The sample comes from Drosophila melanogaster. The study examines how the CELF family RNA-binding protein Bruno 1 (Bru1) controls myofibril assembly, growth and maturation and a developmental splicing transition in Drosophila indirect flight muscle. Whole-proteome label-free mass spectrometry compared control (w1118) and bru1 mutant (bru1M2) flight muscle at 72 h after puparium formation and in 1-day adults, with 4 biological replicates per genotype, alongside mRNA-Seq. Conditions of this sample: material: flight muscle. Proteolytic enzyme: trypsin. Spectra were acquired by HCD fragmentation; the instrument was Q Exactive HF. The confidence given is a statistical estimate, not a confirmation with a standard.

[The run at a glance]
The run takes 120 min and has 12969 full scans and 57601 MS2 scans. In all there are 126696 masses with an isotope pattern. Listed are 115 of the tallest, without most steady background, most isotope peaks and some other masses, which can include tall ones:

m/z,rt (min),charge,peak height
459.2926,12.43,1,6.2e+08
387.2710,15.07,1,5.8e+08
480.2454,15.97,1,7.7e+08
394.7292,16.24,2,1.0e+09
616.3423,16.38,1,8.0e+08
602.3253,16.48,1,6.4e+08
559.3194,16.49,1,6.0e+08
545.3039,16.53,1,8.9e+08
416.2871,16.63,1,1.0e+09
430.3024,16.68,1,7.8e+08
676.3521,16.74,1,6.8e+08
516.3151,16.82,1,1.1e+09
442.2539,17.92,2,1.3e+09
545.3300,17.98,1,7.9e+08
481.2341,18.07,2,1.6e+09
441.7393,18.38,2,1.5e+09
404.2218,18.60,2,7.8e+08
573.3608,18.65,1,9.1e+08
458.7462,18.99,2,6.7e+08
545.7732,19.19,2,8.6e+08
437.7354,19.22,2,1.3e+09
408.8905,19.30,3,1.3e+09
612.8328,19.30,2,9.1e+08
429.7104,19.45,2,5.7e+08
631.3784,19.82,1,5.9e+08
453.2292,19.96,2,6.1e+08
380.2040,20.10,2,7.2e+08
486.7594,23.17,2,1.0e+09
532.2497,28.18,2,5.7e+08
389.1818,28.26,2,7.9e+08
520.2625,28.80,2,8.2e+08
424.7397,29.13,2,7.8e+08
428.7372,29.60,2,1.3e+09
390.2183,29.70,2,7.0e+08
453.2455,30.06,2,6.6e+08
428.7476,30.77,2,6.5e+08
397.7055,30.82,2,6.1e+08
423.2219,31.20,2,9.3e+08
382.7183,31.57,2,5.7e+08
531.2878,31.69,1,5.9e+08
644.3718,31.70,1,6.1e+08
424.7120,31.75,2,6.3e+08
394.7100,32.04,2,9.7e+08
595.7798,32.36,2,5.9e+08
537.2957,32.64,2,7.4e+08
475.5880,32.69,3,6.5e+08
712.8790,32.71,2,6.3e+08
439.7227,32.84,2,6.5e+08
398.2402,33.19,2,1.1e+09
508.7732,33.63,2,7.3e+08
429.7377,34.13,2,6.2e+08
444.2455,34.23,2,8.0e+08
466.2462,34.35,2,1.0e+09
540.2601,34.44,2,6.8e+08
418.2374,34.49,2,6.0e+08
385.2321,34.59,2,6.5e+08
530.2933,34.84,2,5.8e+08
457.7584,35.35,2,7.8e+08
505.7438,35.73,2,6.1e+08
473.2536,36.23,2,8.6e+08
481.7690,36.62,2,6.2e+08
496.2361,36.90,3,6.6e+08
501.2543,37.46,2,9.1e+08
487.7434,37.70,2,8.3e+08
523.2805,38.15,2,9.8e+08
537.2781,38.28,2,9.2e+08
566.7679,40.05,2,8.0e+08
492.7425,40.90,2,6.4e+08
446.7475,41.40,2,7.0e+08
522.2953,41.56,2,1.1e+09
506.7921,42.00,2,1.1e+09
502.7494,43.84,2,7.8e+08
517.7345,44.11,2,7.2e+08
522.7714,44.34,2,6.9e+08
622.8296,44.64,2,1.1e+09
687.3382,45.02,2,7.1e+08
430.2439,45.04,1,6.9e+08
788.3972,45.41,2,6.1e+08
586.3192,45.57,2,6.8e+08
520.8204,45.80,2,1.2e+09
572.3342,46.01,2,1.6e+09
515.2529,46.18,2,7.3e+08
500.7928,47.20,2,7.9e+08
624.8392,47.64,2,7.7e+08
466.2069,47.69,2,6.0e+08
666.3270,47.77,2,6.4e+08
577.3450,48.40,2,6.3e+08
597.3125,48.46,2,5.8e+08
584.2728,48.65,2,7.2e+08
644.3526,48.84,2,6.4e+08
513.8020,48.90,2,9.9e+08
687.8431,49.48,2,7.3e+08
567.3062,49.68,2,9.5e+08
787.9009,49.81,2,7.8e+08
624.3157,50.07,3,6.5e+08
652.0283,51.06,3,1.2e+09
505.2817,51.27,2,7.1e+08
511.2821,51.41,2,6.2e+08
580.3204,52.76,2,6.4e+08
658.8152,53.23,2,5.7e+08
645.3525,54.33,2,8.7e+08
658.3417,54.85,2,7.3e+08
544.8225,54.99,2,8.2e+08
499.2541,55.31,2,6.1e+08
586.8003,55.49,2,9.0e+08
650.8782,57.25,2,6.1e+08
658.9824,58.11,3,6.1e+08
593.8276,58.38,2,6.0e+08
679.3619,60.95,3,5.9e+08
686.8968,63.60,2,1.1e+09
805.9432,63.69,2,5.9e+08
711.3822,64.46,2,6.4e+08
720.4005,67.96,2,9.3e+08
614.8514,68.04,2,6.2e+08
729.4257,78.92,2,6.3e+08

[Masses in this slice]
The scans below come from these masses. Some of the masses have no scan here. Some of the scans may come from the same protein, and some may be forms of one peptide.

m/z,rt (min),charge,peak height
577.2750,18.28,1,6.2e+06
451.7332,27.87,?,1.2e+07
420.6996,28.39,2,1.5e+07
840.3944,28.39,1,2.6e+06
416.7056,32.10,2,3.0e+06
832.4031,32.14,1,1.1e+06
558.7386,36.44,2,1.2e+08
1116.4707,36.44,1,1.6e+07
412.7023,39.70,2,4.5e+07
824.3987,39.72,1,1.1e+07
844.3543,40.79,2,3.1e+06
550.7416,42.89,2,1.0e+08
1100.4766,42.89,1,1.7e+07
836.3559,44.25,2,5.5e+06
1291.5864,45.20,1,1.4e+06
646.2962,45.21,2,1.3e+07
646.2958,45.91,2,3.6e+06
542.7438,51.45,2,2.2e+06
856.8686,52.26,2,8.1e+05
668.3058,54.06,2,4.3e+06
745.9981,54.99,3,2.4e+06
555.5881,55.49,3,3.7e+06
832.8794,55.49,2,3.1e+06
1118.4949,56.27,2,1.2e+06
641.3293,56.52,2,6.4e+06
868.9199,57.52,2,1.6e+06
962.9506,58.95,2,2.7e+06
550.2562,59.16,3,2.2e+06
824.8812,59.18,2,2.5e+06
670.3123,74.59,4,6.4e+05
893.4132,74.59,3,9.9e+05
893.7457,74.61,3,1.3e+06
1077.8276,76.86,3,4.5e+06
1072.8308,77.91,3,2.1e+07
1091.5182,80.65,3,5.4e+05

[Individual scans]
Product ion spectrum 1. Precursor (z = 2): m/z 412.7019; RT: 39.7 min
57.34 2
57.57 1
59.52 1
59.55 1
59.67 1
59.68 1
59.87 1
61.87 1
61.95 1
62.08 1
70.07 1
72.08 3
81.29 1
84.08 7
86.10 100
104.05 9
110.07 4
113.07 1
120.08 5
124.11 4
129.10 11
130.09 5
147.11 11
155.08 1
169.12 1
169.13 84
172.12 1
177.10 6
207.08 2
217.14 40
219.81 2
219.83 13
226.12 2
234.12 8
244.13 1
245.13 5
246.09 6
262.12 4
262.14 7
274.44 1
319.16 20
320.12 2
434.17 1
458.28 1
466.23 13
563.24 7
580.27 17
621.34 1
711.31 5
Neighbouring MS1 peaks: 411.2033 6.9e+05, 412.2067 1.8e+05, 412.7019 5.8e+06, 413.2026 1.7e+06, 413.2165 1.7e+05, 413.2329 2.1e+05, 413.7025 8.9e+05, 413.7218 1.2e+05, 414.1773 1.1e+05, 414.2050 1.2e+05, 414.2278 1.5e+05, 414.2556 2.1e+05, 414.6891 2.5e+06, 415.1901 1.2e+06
Matches: {"LMNFGDK": "99%"}
Peak assignments: 84.08 Imm-K-NH3, 86.10 Imm-L/I, 104.05 Imm-M, 120.08 Imm-F, 129.10 y1-H2O, 130.09 y1-NH3, 147.11 y1, 217.14 a2, 234.12 internal NF-CO, 244.13 y2-H2O, 245.13 b2, 246.09 internal MN, 262.12 internal NF, 319.16 y3, 320.12 internal FGD, 434.17 internal NFGD, 466.23 y4, 563.24 y5-NH3, 580.27 y5, 711.31 y6

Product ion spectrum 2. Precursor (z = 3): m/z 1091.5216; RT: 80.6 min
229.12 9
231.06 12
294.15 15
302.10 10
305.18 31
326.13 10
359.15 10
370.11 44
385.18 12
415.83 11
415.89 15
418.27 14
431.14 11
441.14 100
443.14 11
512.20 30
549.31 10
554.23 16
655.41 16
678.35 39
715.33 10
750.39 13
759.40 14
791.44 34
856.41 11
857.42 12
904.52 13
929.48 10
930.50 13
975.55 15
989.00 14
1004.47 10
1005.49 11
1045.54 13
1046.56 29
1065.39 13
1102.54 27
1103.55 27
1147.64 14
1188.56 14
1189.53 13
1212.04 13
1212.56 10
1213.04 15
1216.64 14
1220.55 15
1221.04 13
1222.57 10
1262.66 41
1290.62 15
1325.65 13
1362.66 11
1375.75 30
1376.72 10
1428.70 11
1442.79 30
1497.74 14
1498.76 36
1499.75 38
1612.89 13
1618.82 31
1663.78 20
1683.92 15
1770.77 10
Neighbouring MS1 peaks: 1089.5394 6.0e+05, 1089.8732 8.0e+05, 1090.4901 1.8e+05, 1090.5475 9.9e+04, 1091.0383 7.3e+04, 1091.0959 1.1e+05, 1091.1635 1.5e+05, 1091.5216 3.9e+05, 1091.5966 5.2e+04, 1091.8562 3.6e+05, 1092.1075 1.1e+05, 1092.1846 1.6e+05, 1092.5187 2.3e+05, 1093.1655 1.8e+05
Matches: {"EVDDAYDQM[Oxidation]VIDDKN[Deamidated]QIDTAALIEMLTGK via the M+1 peak": "70%", "EVDDAYDQM[Oxidation]VIDDKNQ[Deamidated]IDTAALIEMLTGK via the M+1 peak": "15%", "EVDDAYDQM[Oxidation]VIDDKNQIDTAALIEMLTGK via the M+2 peak": "5%"}
Peak assignments, assuming the first: 229.12 b2, 302.10 internal DDA, 305.18 y3, 326.13 b3-H2O, 359.15 internal DDK, 418.27 y4, 512.20 b5-H2O, 549.31 y5, 678.35 y6, 791.44 y7, 904.52 y8, 975.55 y9, 989.00 y18++, 1045.54 y19++, 1065.39 b9-H2O, 1147.64 y11, 1262.66 y12, 1362.66 y24-H2O++, 1375.75 y13, 1618.82 y15

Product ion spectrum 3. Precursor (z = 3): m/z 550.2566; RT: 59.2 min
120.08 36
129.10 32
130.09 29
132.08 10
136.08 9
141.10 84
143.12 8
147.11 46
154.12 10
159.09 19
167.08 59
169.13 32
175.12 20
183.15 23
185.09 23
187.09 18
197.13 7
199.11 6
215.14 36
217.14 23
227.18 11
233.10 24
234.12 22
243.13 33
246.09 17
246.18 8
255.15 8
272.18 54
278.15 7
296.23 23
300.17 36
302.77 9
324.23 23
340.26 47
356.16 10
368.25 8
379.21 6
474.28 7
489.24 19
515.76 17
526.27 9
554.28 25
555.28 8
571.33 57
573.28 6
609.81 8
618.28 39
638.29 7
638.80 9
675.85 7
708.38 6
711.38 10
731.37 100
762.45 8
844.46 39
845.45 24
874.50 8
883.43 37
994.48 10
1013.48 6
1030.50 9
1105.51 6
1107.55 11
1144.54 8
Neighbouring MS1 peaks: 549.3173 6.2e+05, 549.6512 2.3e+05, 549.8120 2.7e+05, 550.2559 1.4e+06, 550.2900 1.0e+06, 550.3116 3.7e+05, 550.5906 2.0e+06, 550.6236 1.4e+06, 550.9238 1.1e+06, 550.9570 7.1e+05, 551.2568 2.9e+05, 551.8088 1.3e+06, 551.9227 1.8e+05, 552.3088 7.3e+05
Matches: {"EMLMNFGDK[Carbamidomethyl]FTMK": "90%"}
Peak assignments: 120.08 Imm-F, 129.10 y1-H2O, 130.09 y1-NH3, 147.11 y1, 233.10 a2, 278.15 y2, 356.16 b3-H2O, 379.21 y3, 515.76 y8++, 526.27 y4, 638.29 y10++, 638.80 y10++ 13C, 711.38 y5, 883.43 y7, 1013.48 y8-NH3, 1030.50 y8, 1144.54 y9

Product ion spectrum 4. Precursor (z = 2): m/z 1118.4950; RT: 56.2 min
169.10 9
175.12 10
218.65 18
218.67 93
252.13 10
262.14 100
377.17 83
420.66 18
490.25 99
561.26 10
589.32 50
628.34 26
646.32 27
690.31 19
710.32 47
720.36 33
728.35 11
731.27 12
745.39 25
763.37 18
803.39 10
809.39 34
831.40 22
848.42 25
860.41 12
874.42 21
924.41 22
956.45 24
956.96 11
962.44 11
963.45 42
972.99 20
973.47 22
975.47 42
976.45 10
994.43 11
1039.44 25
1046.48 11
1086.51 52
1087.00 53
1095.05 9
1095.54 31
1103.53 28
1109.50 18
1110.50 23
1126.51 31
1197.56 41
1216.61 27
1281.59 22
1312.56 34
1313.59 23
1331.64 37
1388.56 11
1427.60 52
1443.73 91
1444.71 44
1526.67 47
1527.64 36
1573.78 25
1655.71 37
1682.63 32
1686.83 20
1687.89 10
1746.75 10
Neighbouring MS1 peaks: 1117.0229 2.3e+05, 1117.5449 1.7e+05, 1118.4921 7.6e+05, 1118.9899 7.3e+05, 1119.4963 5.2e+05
Matches: {"FTM[Oxidation]K[Carbamidomethyl]EVDDAYDQMVIDDK": "70%"}
Peak assignments: 262.14 y2, 377.17 y3, 490.25 y4, 589.32 y5, 710.32 b5, 720.36 y6, 745.39 b6-CH4SO, 809.39 b6, 831.40 y7-NH3, 848.42 y7, 860.41 b7-CH4SO, 924.41 b7, 962.44 y16-CH4SO++, 963.45 y8, 994.43 y16++, 1039.44 b8, 1046.48 b9-CH4SO, 1109.50 p-H2O++, 1126.51 y9, 1197.56 y10, 1312.56 y11, 1388.56 b11, 1427.60 y12, 1526.67 y13, 1655.71 y14, 1746.75 b14

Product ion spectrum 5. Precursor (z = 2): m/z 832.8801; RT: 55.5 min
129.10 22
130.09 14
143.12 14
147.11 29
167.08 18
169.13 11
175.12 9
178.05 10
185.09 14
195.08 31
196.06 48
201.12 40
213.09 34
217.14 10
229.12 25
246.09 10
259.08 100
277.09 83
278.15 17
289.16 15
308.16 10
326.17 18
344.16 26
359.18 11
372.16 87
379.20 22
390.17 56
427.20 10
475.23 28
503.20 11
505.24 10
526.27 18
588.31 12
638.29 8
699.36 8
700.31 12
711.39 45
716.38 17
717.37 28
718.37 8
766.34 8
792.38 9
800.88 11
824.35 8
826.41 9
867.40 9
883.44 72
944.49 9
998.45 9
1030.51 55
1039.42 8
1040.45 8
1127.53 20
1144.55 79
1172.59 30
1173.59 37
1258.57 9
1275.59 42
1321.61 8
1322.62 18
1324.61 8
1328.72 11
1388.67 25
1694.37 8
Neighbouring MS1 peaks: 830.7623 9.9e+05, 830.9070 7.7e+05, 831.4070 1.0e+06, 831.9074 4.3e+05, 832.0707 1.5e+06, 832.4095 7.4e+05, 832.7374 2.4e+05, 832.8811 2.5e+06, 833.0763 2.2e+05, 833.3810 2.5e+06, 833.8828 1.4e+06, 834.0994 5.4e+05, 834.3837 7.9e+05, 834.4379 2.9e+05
Relative to scan 3, the neutral mass is about 16.00 Da heavier. Recurring here: scan 3's y1, y2, y3, y4, y5, y7, y8 and y9.
Matches: {"EM[Oxidation]LMNFGDK[Carbamidomethyl]FTMK": "90%"}
Peak assignments: 129.10 y1-H2O, 130.09 y1-NH3, 147.11 y1, 213.09 b2-CH4SO, 246.09 internal MN, 259.08 b2-H2O, 277.09 b2, 278.15 y2, 326.17 b3-CH4SO, 359.18 internal LMN, 372.16 b3-H2O, 379.20 y3, 390.17 b3, 503.20 b4-H2O, 505.24 internal FGDK[Carbamidomethyl], 526.27 y4, 711.39 y5, 800.88 p-CH4SO++, 826.41 y6, 883.44 y7, 1030.51 y8, 1127.53 y9-NH3, 1144.55 y9, 1258.57 y10-NH3, 1275.59 y10, 1388.67 y11

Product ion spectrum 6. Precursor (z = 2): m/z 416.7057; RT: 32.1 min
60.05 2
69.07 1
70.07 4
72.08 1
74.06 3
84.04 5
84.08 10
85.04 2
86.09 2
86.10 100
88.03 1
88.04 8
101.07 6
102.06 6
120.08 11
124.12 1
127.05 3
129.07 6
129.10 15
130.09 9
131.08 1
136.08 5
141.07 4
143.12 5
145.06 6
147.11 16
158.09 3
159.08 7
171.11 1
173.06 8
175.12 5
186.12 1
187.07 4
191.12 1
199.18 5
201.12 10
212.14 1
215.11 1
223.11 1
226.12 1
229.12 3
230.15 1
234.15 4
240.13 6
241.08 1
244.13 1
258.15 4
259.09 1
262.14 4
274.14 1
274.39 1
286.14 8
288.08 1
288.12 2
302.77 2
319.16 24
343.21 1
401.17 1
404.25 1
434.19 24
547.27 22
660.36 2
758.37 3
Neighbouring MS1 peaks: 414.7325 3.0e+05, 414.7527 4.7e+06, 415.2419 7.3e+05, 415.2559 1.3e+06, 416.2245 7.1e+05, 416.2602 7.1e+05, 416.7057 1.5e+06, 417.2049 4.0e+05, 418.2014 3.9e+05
Matches: {"DGLIDGDK": "99%"}
Peak assignments: 84.08 Imm-K-NH3, 86.10 Imm-L/I, 88.04 a1, 129.10 y1-H2O, 130.09 y1-NH3, 143.12 internal GL-CO, 145.06 a2, 147.11 y1, 171.11 internal GL, 173.06 b2, 201.12 internal ID-CO, 229.12 internal ID, 244.13 y2-H2O, 258.15 a3, 262.14 y2, 274.14 y5++, 286.14 b3, 288.08 internal DGD, 319.16 y3, 401.17 internal IDGD, 434.19 y4, 547.27 y5, 660.36 y6

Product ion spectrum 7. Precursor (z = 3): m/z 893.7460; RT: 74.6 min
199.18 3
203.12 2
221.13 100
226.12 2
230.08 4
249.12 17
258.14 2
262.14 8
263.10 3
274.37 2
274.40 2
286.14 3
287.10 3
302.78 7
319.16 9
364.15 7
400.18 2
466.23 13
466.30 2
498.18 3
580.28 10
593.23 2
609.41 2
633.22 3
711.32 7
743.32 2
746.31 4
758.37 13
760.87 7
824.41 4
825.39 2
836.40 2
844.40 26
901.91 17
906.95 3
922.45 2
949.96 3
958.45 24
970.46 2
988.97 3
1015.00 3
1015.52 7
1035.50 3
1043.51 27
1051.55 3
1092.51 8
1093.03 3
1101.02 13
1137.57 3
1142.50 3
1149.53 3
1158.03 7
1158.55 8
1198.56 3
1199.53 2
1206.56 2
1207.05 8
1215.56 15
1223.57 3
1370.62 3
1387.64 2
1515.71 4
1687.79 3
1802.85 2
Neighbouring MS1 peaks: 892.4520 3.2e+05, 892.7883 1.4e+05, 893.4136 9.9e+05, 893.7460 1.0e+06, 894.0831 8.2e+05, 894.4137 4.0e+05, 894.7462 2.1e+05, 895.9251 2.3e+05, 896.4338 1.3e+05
Matches: {"TFDNDGLIDGDKFREMLMNFGDK via the M+1 peak": "98%"}
Peak assignments: 221.13 a2, 230.08 internal DN, 249.12 b2, 262.14 y2, 263.10 internal FD, 286.14 internal DGL, 287.10 internal NDG, 319.16 y3, 364.15 b3, 400.18 internal NDGL, 466.23 y4, 580.28 y5, 593.23 b5, 633.22 b6-NH3, 711.32 y6, 746.31 b7-NH3, 758.37 y12++, 824.41 y7, 844.40 y14++, 901.91 y15++, 949.96 y16-NH3++, 958.45 y16++, 1015.00 y17++, 1043.51 y18++, 1092.51 y19-NH3++, 1101.02 y19++, 1149.53 y20-NH3++, 1158.03 y20++, 1206.56 y21-H2O++, 1207.05 y21-NH3++, 1215.56 y21++, 1223.57 y10-NH3, 1370.62 y11-NH3, 1387.64 y11, 1687.79 y14, 1802.85 y15

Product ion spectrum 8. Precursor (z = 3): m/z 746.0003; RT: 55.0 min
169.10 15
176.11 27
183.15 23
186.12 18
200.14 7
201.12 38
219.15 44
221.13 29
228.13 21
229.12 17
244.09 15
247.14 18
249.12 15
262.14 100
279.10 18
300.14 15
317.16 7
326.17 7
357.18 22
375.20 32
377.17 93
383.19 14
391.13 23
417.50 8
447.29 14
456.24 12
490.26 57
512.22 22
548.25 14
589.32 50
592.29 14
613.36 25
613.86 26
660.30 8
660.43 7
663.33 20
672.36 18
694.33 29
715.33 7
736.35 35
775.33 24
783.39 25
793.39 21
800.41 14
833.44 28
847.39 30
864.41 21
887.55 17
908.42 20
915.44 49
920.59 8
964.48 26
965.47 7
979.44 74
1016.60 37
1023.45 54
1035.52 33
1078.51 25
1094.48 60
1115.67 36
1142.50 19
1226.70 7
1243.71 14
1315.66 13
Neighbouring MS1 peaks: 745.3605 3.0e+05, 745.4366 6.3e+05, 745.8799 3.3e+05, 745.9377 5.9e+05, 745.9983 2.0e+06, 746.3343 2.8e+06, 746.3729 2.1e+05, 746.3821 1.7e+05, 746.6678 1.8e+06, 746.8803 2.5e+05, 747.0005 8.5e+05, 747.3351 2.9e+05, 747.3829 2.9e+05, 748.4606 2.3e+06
Matches: {"FTMK[Carbamidomethyl]EVDDAYDQM[Oxidation]VIDDK": "65%", "FTMKE[Carbamidomethyl]VDDAYDQM[Oxidation]VIDDK": "10%"}
Peak assignments, assuming the first: 201.12 internal EV-CO, 221.13 a2, 229.12 internal EV, 244.09 internal DQ, 249.12 b2, 262.14 y2, 279.10 internal YD, 317.16 internal MK[Carbamidomethyl], 377.17 y3, 391.13 internal DQM[Oxidation], 490.26 y4, 512.22 b8++, 548.25 b4-NH3, 589.32 y5, 672.36 y6-CH4SO, 694.33 b5, 736.35 y6, 793.39 b6, 800.41 y7-CH4SO, 847.39 y7-NH3, 864.41 y7, 908.42 b7, 915.44 y8-CH4SO, 979.44 y8, 1023.45 b8, 1078.51 y9-CH4SO, 1094.48 b9, 1142.50 y9

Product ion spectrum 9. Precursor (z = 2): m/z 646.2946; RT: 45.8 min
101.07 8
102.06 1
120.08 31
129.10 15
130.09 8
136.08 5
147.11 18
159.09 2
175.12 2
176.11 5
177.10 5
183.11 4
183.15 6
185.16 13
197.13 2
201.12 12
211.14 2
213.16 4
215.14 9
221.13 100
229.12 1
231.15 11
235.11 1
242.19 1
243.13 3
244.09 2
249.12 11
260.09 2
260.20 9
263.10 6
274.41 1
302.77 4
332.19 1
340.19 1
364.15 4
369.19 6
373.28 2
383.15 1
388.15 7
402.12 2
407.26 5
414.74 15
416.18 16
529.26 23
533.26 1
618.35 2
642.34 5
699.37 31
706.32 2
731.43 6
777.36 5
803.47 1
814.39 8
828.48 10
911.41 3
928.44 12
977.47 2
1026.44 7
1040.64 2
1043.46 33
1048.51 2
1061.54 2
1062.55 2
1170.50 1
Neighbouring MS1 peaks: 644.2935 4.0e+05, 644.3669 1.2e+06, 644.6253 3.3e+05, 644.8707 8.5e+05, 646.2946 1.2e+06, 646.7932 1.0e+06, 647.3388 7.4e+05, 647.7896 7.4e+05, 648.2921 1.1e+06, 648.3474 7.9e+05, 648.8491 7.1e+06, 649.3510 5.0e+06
Matches: {"TFDNDGLID[Dehydrated]GDK": "50%", "TFDNDGLIDGD[Dehydrated]K": "40%"}
Peak assignments, assuming the first: 120.08 Imm-F, 129.10 y1-H2O, 130.09 y1-NH3, 147.11 y1, 221.13 a2, 235.11 internal FD-CO, 249.12 b2, 263.10 internal FD, 364.15 b3, 383.15 internal ID[Dehydrated]GD, 402.12 internal DNDG, 416.18 y4, 529.26 y5, 642.34 y6, 699.37 y7, 814.39 y8, 911.41 y9-NH3, 928.44 y9, 1026.44 y10-NH3, 1043.46 y10

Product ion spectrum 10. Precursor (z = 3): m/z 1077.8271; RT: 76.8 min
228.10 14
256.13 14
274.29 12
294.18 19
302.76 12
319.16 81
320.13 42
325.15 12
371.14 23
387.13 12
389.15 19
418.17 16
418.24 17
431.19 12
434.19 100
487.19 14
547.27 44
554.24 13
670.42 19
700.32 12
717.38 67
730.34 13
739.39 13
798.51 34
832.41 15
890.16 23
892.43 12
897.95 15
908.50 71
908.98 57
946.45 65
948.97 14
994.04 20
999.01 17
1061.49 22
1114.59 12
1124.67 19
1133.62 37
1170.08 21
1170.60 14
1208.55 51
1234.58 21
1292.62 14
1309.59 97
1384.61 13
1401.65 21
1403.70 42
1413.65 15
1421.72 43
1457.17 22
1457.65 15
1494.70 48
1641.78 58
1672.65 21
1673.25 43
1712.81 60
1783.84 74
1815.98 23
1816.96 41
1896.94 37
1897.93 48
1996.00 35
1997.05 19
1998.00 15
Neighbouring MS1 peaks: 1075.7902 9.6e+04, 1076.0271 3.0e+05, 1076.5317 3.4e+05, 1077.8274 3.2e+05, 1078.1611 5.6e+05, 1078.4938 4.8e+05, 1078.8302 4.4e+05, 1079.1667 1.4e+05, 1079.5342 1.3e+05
Against scan 6, the neutral mass is about 2399.06 Da heavier. Recurring here: that scan's y3, y4 and y5.
Matches: {"M[Oxidation]ATSGANDEDEVVIAAFK[Carbamidomethyl]TFDNDGLIDGDK": "90%"}
Peak assignments: 256.13 b3-CH4SO, 319.16 y3, 320.13 b3, 389.15 b4-H2O, 434.19 y4, 547.27 y5, 717.38 y7, 832.41 y8, 892.43 y16++, 946.45 y9, 948.97 y17++, 1061.49 y10, 1170.08 y21++, 1208.55 y11, 1234.58 y22++, 1309.59 y12, 1457.17 b27++, 1494.70 y13, 1641.78 y14, 1712.81 y15, 1783.84 y16, 1896.94 y17, 1897.93 y17 13C, 1996.00 y18

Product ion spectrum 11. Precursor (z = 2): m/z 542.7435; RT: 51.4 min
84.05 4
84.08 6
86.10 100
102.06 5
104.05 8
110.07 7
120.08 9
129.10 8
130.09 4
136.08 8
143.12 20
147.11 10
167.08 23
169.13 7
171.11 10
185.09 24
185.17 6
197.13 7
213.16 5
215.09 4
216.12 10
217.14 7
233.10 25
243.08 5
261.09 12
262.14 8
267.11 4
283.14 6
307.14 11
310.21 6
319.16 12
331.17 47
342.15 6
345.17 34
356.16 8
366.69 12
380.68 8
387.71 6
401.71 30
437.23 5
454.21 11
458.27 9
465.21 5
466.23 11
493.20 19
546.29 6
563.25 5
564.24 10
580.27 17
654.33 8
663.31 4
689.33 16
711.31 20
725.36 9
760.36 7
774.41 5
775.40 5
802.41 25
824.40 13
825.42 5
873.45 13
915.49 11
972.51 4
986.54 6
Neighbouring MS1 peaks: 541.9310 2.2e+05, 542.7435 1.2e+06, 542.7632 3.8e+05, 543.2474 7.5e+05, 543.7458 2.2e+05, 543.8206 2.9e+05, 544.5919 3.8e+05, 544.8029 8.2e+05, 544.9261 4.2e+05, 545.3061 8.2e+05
Relative to scan 1, the neutral mass is about 260.08 Da heavier. The peaks in common include that scan's y1, y3, y4, y5 and y6.
Matches: {"EMLMNFGDK": "99%"}
Peak assignments: 84.05 Imm-E-H2O, 84.08 Imm-K-NH3, 86.10 Imm-L/I, 102.06 a1, 104.05 Imm-M, 120.08 Imm-F, 129.10 y1-H2O, 130.09 y1-NH3, 147.11 y1, 233.10 a2, 243.08 b2-H2O, 261.09 b2, 262.14 y2, 319.16 y3, 356.16 y6++, 466.23 y4, 563.25 y5-NH3, 580.27 y5, 711.31 y6, 824.40 y7

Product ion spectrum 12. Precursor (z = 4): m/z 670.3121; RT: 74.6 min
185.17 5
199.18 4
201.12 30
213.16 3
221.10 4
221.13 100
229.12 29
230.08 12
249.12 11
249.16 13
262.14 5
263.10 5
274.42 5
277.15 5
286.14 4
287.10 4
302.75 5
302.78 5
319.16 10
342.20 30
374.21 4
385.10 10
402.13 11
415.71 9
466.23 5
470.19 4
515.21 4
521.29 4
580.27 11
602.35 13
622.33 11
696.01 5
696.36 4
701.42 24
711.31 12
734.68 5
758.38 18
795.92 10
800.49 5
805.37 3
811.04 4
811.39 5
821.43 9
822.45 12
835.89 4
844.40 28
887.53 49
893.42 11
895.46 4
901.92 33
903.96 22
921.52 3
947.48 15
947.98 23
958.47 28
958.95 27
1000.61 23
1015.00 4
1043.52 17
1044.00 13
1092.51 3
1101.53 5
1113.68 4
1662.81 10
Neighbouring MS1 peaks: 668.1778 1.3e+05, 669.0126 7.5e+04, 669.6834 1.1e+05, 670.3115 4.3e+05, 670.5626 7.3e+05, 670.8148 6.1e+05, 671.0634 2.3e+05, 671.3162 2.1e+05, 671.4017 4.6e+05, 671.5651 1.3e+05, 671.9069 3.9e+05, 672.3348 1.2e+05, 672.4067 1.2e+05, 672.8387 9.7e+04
Relative to scan 11, the neutral mass is about 1593.75 Da heavier. Recurring here: that scan's y2, y3, y4, y5 and y6.
Matches: {"TFDNDGLIDGDKFREMLMNFGDK": "99%"}
Peak assignments: 221.13 a2, 249.12 b2, 262.14 y2, 286.14 internal DGL, 287.10 internal NDG, 319.16 y3, 342.20 internal LID, 402.13 internal DNDG, 466.23 y4, 580.27 y5, 696.01 y18+++, 711.31 y6, 758.38 y12++, 835.89 y14-NH3++, 844.40 y14++, 893.42 y15-NH3++, 901.92 y15++, 958.47 y16++, 1015.00 y17++, 1043.52 y18++, 1092.51 y19-NH3++

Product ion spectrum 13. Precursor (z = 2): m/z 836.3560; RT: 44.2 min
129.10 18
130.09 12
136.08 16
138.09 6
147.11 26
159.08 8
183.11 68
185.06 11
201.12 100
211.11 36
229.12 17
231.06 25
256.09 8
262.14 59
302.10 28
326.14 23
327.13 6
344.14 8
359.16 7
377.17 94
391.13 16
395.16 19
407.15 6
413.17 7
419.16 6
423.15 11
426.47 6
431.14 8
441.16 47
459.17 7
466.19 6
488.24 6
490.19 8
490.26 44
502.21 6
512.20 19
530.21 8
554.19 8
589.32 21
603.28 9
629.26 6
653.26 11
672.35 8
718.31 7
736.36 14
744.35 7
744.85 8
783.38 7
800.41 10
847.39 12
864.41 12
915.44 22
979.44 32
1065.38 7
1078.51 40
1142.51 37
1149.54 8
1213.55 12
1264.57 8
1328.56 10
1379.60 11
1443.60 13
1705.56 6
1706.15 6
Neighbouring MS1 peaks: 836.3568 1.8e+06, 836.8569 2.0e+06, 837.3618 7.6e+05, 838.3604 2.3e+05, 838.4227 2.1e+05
Matches: {"EVDDAYDQM[Oxidation]VIDDK": "99%"}
Peak assignments: 129.10 y1-H2O, 130.09 y1-NH3, 136.08 Imm-Y, 147.11 y1, 201.12 a2, 211.11 b2-H2O, 229.12 b2, 231.06 internal DD, 262.14 y2, 302.10 internal DDA, 326.14 b3-H2O, 344.14 b3, 359.16 y3-H2O, 377.17 y3, 391.13 internal DQM[Oxidation], 407.15 internal YDQ, 441.16 b4-H2O, 459.17 b4, 490.26 y4, 502.21 a5, 512.20 b5-H2O, 530.21 b5, 554.19 internal YDQM[Oxidation], 589.32 y5, 736.36 y6, 800.41 y7-CH4SO, 847.39 y7-NH3, 864.41 y7, 915.44 y8-CH4SO, 979.44 y8, 1065.38 b9-H2O, 1078.51 y9-CH4SO, 1142.51 y9, 1149.54 y10-CH4SO, 1213.55 y10, 1264.57 y11-CH4SO, 1328.56 y11, 1379.60 y12-CH4SO, 1443.60 y12

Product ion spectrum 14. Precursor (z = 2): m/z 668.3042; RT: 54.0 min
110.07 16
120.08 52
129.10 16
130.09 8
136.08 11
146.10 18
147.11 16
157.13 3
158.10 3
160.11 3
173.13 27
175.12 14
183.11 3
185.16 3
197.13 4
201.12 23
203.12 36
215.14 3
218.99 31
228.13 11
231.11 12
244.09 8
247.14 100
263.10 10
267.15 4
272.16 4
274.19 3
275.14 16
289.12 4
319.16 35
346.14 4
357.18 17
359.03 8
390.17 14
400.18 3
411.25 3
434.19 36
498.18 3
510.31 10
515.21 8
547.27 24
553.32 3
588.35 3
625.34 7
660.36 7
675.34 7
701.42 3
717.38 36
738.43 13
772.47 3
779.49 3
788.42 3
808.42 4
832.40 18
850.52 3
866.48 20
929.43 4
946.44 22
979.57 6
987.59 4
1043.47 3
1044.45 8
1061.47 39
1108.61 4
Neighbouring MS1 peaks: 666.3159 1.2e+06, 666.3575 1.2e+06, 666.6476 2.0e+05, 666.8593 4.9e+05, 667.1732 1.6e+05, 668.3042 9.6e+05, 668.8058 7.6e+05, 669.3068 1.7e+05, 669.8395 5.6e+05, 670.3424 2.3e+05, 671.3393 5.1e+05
Against scan 6, the neutral mass is about 503.20 Da heavier. Recurring here: that scan's y1, y3, y4, y5 and y6.
Matches: {"[Delta:H(2)C(2)]-TFDNDGLIDGDK": "70%"}
Peak assignments: 120.08 Imm-F, 129.10 y1-H2O, 130.09 y1-NH3, 147.11 y1, 247.14 a2, 263.10 internal FD, 275.14 b2, 319.16 y3, 390.17 b3, 400.18 internal NDGL, 434.19 y4, 547.27 y5, 660.36 y6, 717.38 y7, 832.40 y8, 929.43 y9-NH3, 946.44 y9, 1043.47 y10-H2O, 1044.45 y10-NH3, 1061.47 y10

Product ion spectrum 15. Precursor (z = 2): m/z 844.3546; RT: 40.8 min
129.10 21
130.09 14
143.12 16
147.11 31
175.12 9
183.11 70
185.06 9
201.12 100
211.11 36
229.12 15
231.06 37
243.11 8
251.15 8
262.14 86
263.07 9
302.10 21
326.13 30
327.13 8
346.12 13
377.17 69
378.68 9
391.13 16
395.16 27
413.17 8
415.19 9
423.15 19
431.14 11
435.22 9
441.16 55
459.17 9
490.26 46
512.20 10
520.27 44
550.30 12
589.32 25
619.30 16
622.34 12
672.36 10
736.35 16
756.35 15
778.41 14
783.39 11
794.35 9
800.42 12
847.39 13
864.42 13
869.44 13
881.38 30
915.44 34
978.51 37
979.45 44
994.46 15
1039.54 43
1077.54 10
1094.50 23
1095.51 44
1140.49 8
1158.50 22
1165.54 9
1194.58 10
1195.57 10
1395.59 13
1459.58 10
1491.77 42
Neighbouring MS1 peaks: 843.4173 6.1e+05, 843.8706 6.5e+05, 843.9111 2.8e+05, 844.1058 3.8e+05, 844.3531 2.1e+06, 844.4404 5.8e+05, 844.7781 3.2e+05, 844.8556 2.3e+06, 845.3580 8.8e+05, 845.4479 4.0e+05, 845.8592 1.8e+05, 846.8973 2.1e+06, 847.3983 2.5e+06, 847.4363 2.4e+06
Against scan 13, this peptide measures about 16.00 Da heavier. Shared peaks include scan 13's b2, b4, y1, y2, y3, y4 and y5. Moved by the same mass: scan 13's y9 to 1158.50.
Matches: {"EVDDAYDQM[Dioxidation]VIDDK": "85%"}
Peak assignments: 129.10 y1-H2O, 130.09 y1-NH3, 147.11 y1, 201.12 a2, 211.11 b2-H2O, 229.12 b2, 262.14 y2, 302.10 internal DDA, 326.13 b3-H2O, 377.17 y3, 441.16 b4-H2O, 459.17 b4, 490.26 y4, 512.20 b5-H2O, 589.32 y5, 1140.49 y9-H2O, 1158.50 y9

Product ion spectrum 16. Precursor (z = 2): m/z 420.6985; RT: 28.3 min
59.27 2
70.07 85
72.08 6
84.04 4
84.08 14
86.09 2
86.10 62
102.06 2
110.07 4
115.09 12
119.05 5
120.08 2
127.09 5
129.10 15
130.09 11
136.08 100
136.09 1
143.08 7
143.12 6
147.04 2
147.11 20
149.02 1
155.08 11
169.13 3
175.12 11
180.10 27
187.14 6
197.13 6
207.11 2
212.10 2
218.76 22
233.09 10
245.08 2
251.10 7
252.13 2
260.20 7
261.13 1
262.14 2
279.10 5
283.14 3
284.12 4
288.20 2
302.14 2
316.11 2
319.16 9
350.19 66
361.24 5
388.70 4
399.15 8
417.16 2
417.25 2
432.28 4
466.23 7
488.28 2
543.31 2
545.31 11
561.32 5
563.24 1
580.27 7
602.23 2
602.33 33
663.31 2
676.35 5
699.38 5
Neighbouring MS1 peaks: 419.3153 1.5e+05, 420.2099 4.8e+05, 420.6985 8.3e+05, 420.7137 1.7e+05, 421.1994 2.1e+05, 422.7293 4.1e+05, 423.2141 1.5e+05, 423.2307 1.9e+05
Against scan 1, the neutral mass is about 15.99 Da heavier. Recurring here: scan 1's y1, y3, y4 and y5. Moved by the same mass: scan 1's b2 to 261.13.
Matches: {"LM[Oxidation]NFGDK": "90%"}
Peak assignments: 84.08 Imm-K-NH3, 86.10 Imm-L/I, 120.08 Imm-F, 129.10 y1-H2O, 130.09 y1-NH3, 147.11 y1, 197.13 b2-CH4SO, 261.13 b2, 262.14 y2, 302.14 y3-NH3, 319.16 y3, 388.70 p-CH4SO++, 466.23 y4, 563.24 y5-NH3, 580.27 y5, 663.31 y6-CH4SO

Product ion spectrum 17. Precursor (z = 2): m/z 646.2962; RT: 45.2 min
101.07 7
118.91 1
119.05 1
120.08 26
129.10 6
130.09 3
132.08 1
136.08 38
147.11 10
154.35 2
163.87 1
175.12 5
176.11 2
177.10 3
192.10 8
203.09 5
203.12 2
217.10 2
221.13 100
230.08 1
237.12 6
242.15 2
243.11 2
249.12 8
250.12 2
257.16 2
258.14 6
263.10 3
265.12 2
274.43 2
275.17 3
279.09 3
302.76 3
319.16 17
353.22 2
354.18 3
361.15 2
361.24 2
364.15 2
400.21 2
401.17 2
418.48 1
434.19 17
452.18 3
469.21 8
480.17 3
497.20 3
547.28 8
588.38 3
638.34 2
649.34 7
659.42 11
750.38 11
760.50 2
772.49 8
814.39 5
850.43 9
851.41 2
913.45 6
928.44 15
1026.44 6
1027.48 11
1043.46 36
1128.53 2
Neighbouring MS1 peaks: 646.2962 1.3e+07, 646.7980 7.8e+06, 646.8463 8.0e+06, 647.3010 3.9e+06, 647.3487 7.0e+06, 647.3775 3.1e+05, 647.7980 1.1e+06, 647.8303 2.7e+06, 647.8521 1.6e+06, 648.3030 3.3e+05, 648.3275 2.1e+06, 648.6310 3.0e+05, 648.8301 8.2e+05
Against scan 6, the neutral mass is about 459.18 Da heavier. Shared peaks include scan 6's y1, y3, y4 and y5.
Matches: {"TFDND[Dehydrated]GLIDGDK": "85%"}
Peak assignments: 120.08 Imm-F, 129.10 y1-H2O, 130.09 y1-NH3, 147.11 y1, 221.13 a2, 249.12 b2, 263.10 internal FD, 319.16 y3, 364.15 b3, 434.19 y4, 547.28 y5, 814.39 y8, 928.44 y9, 1026.44 y10-NH3, 1043.46 y10

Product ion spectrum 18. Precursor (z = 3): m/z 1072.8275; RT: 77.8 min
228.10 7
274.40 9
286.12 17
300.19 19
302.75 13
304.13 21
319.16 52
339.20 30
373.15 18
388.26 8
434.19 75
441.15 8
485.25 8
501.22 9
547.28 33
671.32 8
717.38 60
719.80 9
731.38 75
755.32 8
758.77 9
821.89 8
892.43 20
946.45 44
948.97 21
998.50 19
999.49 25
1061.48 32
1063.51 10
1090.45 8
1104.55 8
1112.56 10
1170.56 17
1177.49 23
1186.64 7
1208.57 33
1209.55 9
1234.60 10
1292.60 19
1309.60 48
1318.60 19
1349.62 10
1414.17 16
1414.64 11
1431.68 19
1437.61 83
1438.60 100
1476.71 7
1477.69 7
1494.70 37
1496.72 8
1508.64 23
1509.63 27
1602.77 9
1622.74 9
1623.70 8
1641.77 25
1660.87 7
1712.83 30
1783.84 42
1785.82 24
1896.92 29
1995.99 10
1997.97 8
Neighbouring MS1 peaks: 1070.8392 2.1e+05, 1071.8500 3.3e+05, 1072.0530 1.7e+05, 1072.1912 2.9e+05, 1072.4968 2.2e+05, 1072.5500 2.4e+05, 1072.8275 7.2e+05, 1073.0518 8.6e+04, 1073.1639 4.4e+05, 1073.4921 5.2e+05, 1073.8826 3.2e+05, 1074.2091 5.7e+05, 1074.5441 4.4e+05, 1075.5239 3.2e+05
Matches: {"MATSGANDEDEVVIAAFK[Carboxymethyl]TFDNDGLIDGDK": "40%"}
Peak assignments: 286.12 b3-H2O, 304.13 b3, 319.16 y3, 373.15 b4-H2O, 434.19 y4, 501.22 b6-H2O, 547.28 y5, 717.38 y7, 821.89 y14++, 946.45 y9, 1061.48 y10, 1104.55 y20-NH3++, 1170.56 y21++, 1292.60 y23++, 1309.60 y12, 1349.62 y24++, 1414.64 b14-H2O, 1477.69 y13-H2O

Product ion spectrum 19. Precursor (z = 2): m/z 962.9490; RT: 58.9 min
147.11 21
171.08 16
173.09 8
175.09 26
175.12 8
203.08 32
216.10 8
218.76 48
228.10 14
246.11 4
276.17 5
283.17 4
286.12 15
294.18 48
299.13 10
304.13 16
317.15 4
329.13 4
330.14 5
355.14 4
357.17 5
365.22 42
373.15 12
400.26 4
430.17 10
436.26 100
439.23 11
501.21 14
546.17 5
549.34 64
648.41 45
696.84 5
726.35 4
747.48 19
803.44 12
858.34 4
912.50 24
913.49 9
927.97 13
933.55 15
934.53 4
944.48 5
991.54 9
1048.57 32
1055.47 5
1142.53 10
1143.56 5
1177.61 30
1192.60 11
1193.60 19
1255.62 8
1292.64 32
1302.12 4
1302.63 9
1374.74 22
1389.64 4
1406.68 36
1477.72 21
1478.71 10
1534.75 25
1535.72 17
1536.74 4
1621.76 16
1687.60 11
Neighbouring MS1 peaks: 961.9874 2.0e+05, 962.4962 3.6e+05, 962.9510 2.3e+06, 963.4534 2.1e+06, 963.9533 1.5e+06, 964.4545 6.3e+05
Matches: {"MATSGANDEDE[Carbamidomethyl]VVIAAFK": "85%"}
Peak assignments: 147.11 y1, 173.09 internal AT, 175.09 a2, 203.08 b2, 216.10 internal SGA, 228.10 internal TSG-H2O, 246.11 internal TSG, 276.17 y2-H2O, 286.12 b3-H2O, 294.18 y2, 304.13 b3, 317.15 internal ATSG, 330.14 internal SGAN, 365.22 y3, 373.15 b4-H2O, 430.17 b5-H2O, 436.26 y4, 501.21 b6-H2O, 546.17 internal DEDE[Carbamidomethyl], 549.34 y5, 648.41 y6, 747.48 y7, 933.55 y8, 1048.57 y9, 1177.61 y10, 1292.64 y11, 1406.68 y12, 1477.72 y13, 1534.75 y14, 1621.76 y15

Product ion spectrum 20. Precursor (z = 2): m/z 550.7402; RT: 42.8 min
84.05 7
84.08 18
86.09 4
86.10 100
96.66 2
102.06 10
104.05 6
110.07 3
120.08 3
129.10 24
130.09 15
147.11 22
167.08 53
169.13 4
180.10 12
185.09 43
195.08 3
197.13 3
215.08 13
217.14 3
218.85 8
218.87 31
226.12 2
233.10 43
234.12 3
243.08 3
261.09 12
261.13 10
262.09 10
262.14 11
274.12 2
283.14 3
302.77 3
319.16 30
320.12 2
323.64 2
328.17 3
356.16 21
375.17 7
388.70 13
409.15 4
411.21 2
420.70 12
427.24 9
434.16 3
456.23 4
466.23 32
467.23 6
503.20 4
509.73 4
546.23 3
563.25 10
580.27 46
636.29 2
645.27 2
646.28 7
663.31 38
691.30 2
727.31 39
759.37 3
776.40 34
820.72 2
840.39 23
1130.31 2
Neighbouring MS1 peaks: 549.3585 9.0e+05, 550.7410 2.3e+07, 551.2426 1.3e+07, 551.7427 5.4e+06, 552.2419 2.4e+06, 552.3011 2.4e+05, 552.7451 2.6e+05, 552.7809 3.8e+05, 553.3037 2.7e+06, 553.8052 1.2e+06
Relative to scan 11, the neutral mass is about 15.99 Da heavier. Recurring here: scan 11's b2, y1, y2, y3, y4 and y5. Moved by the same mass: scan 11's y6 to 727.31, y7 to 840.39.
Matches: {"EMLM[Oxidation]NFGDK": "99%"}
Peak assignments: 84.05 Imm-E-H2O, 84.08 Imm-K-NH3, 86.10 Imm-L/I, 102.06 a1, 104.05 Imm-M, 120.08 Imm-F, 129.10 y1-H2O, 130.09 y1-NH3, 147.11 y1, 233.10 a2, 243.08 b2-H2O, 261.09 b2, 261.13 internal LM[Oxidation], 262.09 internal M[Oxidation]N, 262.14 y2, 319.16 y3, 320.12 internal FGD, 356.16 b3-H2O, 375.17 internal LM[Oxidation]N, 388.70 y7-CH4SO++, 409.15 internal M[Oxidation]NF, 420.70 y7++, 466.23 y4, 503.20 b4-H2O, 563.25 y5-NH3, 580.27 y5, 663.31 y6-CH4SO, 727.31 y6, 776.40 y7-CH4SO, 840.39 y7

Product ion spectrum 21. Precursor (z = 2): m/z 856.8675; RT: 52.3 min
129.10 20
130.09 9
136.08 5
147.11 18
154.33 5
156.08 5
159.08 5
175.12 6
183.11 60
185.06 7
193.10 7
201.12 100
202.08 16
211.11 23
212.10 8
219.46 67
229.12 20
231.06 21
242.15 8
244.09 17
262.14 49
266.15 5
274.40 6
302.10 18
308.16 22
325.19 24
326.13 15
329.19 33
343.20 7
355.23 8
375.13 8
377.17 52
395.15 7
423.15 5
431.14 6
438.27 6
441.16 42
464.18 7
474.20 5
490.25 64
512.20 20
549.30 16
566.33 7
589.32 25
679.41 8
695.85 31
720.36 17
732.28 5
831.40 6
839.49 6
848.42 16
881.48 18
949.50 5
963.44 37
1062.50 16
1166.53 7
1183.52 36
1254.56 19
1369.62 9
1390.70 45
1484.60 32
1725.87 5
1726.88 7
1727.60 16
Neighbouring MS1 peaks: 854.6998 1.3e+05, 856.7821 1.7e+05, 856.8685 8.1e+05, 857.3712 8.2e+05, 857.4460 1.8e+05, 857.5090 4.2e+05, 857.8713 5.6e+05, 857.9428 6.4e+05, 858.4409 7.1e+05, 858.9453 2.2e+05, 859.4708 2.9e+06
Matches: no confident match

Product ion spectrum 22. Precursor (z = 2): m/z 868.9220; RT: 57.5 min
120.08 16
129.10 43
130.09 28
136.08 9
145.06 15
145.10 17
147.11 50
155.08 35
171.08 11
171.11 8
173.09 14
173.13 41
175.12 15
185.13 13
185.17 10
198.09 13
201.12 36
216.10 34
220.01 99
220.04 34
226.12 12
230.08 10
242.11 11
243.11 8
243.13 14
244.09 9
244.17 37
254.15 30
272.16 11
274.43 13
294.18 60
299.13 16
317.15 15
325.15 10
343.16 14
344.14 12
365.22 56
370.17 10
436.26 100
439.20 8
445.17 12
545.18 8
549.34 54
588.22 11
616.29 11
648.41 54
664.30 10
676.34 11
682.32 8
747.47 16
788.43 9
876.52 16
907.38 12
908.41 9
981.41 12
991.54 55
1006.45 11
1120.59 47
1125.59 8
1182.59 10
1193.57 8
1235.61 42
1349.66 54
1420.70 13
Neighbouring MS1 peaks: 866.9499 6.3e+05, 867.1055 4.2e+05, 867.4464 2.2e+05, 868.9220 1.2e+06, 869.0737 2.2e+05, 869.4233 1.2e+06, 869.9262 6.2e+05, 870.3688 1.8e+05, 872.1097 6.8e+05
Relative to scan 19, this peptide measures about 188.05 Da lighter. The peaks in common include scan 19's y1, y2, y3, y4, y5, y6 and y7.
Matches: {"ATSGANDEDEVVIAAFK": "99%"}
Peak assignments: 120.08 Imm-F, 129.10 y1-H2O, 130.09 y1-NH3, 145.06 internal SG, 145.10 a2, 147.11 y1, 155.08 b2-H2O, 173.09 b2, 185.13 internal IA, 198.09 internal SGA-H2O, 216.10 internal SGA, 230.08 internal ND, 242.11 b3-H2O, 243.11 internal GAN, 294.18 y2, 299.13 b4-H2O, 317.15 b4, 344.14 internal DEV, 365.22 y3, 370.17 b5-H2O, 436.26 y4, 549.34 y5, 648.41 y6, 747.47 y7, 876.52 y8, 991.54 y9, 1120.59 y10, 1235.61 y11, 1349.66 y12, 1420.70 y13

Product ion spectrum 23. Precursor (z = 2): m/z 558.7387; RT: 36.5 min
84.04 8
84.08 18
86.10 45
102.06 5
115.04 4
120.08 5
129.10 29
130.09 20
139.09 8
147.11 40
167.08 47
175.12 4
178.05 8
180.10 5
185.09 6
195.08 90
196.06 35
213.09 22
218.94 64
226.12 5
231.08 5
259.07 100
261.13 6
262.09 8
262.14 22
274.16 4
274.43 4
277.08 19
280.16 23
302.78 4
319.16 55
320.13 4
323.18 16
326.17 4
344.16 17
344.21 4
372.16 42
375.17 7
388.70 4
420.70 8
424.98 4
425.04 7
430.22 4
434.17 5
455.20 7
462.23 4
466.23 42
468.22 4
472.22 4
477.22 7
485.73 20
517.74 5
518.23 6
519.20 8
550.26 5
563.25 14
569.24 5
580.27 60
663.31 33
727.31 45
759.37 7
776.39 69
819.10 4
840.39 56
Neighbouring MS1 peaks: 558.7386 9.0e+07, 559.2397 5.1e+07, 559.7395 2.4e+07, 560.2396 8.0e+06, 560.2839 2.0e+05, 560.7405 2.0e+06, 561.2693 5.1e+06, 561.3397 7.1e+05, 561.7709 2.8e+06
Against scan 20, this peptide measures about 16.00 Da heavier. The peaks in common include that scan's y1, y2, y3, y4, y5, y6, y7 and y7++. Moved by the same mass: that scan's b2 to 277.08.
Matches: {"EM[Oxidation]LM[Oxidation]NFGDK": "99%"}
Peak assignments: 84.04 Imm-E-H2O, 84.08 Imm-K-NH3, 86.10 Imm-L/I, 102.06 a1, 120.08 Imm-F, 129.10 y1-H2O, 130.09 y1-NH3, 147.11 y1, 213.09 b2-CH4SO, 259.07 b2-H2O, 261.13 internal M[Oxidation]L, 262.09 internal M[Oxidation]N, 262.14 y2, 277.08 b2, 319.16 y3, 320.13 internal FGD, 326.17 b3-CH4SO, 372.16 b3-H2O, 375.17 internal LM[Oxidation]N, 388.70 y7-CH4SO++, 420.70 y7++, 434.17 internal NFGD, 466.23 y4, 519.20 b4-H2O, 563.25 y5-NH3, 580.27 y5, 663.31 y6-CH4SO, 727.31 y6, 776.39 y7-CH4SO, 840.39 y7

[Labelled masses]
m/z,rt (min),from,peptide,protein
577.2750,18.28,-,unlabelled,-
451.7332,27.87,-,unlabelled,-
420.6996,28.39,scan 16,LM[Oxidation]NFGDK,Mlc2
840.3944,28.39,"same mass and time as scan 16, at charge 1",LM[Oxidation]NFGDK,Mlc2
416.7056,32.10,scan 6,DGLIDGDK,Mlc2
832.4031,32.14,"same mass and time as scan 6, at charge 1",DGLIDGDK,Mlc2
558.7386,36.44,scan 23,EM[Oxidation]LM[Oxidation]NFGDK,Mlc2
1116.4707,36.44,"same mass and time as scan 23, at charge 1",EM[Oxidation]LM[Oxidation]NFGDK,Mlc2
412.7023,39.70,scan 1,LMNFGDK,Mlc2
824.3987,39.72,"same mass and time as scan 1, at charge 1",LMNFGDK,Mlc2
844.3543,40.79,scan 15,EVDDAYDQM[Dioxidation]VIDDK,Mlc2
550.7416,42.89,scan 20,EMLM[Oxidation]NFGDK,Mlc2
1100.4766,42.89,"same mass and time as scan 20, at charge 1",EMLM[Oxidation]NFGDK,Mlc2
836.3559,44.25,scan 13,EVDDAYDQM[Oxidation]VIDDK,Mlc2
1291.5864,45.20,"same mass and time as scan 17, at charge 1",TFDND[Dehydrated]GLIDGDK,Mlc2
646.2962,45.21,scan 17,TFDND[Dehydrated]GLIDGDK,Mlc2
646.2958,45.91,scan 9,TFDNDGLID[Dehydrated]GDK (site uncertain),Mlc2
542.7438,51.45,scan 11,EMLMNFGDK,Mlc2
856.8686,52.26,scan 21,unlabelled,-
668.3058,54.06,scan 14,[Delta:H(2)C(2)]-TFDNDGLIDGDK (uncertain),"Mlc2, if the peptide is right"
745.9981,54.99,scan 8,FTMK[Carbamidomethyl]EVDDAYDQM[Oxidation]VIDDK (uncertain),"Mlc2, if the peptide is right"
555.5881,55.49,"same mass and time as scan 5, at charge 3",EM[Oxidation]LMNFGDK[Carbamidomethyl]FTMK,Mlc2
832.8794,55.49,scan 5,EM[Oxidation]LMNFGDK[Carbamidomethyl]FTMK,Mlc2
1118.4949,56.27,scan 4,FTM[Oxidation]K[Carbamidomethyl]EVDDAYDQMVIDDK (uncertain),"Mlc2, if the peptide is right"
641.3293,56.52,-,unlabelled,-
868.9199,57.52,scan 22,ATSGANDEDEVVIAAFK,Mlc2
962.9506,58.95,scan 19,MATSGANDEDE[Carbamidomethyl]VVIAAFK,Mlc2
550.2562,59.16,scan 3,EMLMNFGDK[Carbamidomethyl]FTMK,Mlc2
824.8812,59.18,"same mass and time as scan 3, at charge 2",EMLMNFGDK[Carbamidomethyl]FTMK,Mlc2
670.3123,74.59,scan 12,TFDNDGLIDGDKFREMLMNFGDK,Mlc2
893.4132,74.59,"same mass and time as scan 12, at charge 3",TFDNDGLIDGDKFREMLMNFGDK,Mlc2
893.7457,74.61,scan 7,TFDNDGLIDGDKFREMLMNFGDK via the M+1 peak,Mlc2
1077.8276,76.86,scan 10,M[Oxidation]ATSGANDEDEVVIAAFK[Carbamidomethyl]TFDNDGLIDGDK,Mlc2
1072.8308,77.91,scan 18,MATSGANDEDEVVIAAFK[Carboxymethyl]TFDNDGLIDGDK (only a guess),"Mlc2, if the peptide is right"
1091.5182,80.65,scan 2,EVDDAYDQM[Oxidation]VIDDKN[Deamidated]QIDTAALIEMLTGK via the M+1 peak (uncertain),Mlc2

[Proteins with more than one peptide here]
- Scans 1, 2, 3, 5, 6, 7, 9, 10, 11, 12, 13, 15, 16, 17, 19, 20, 22 and 23: 11 peptides of Myosin regulatory light chain 2 (Mlc2, P18432). These scans cover residues 140-213 of its 222 residues. Scans 4, 8, 14 and 18 may belong here too.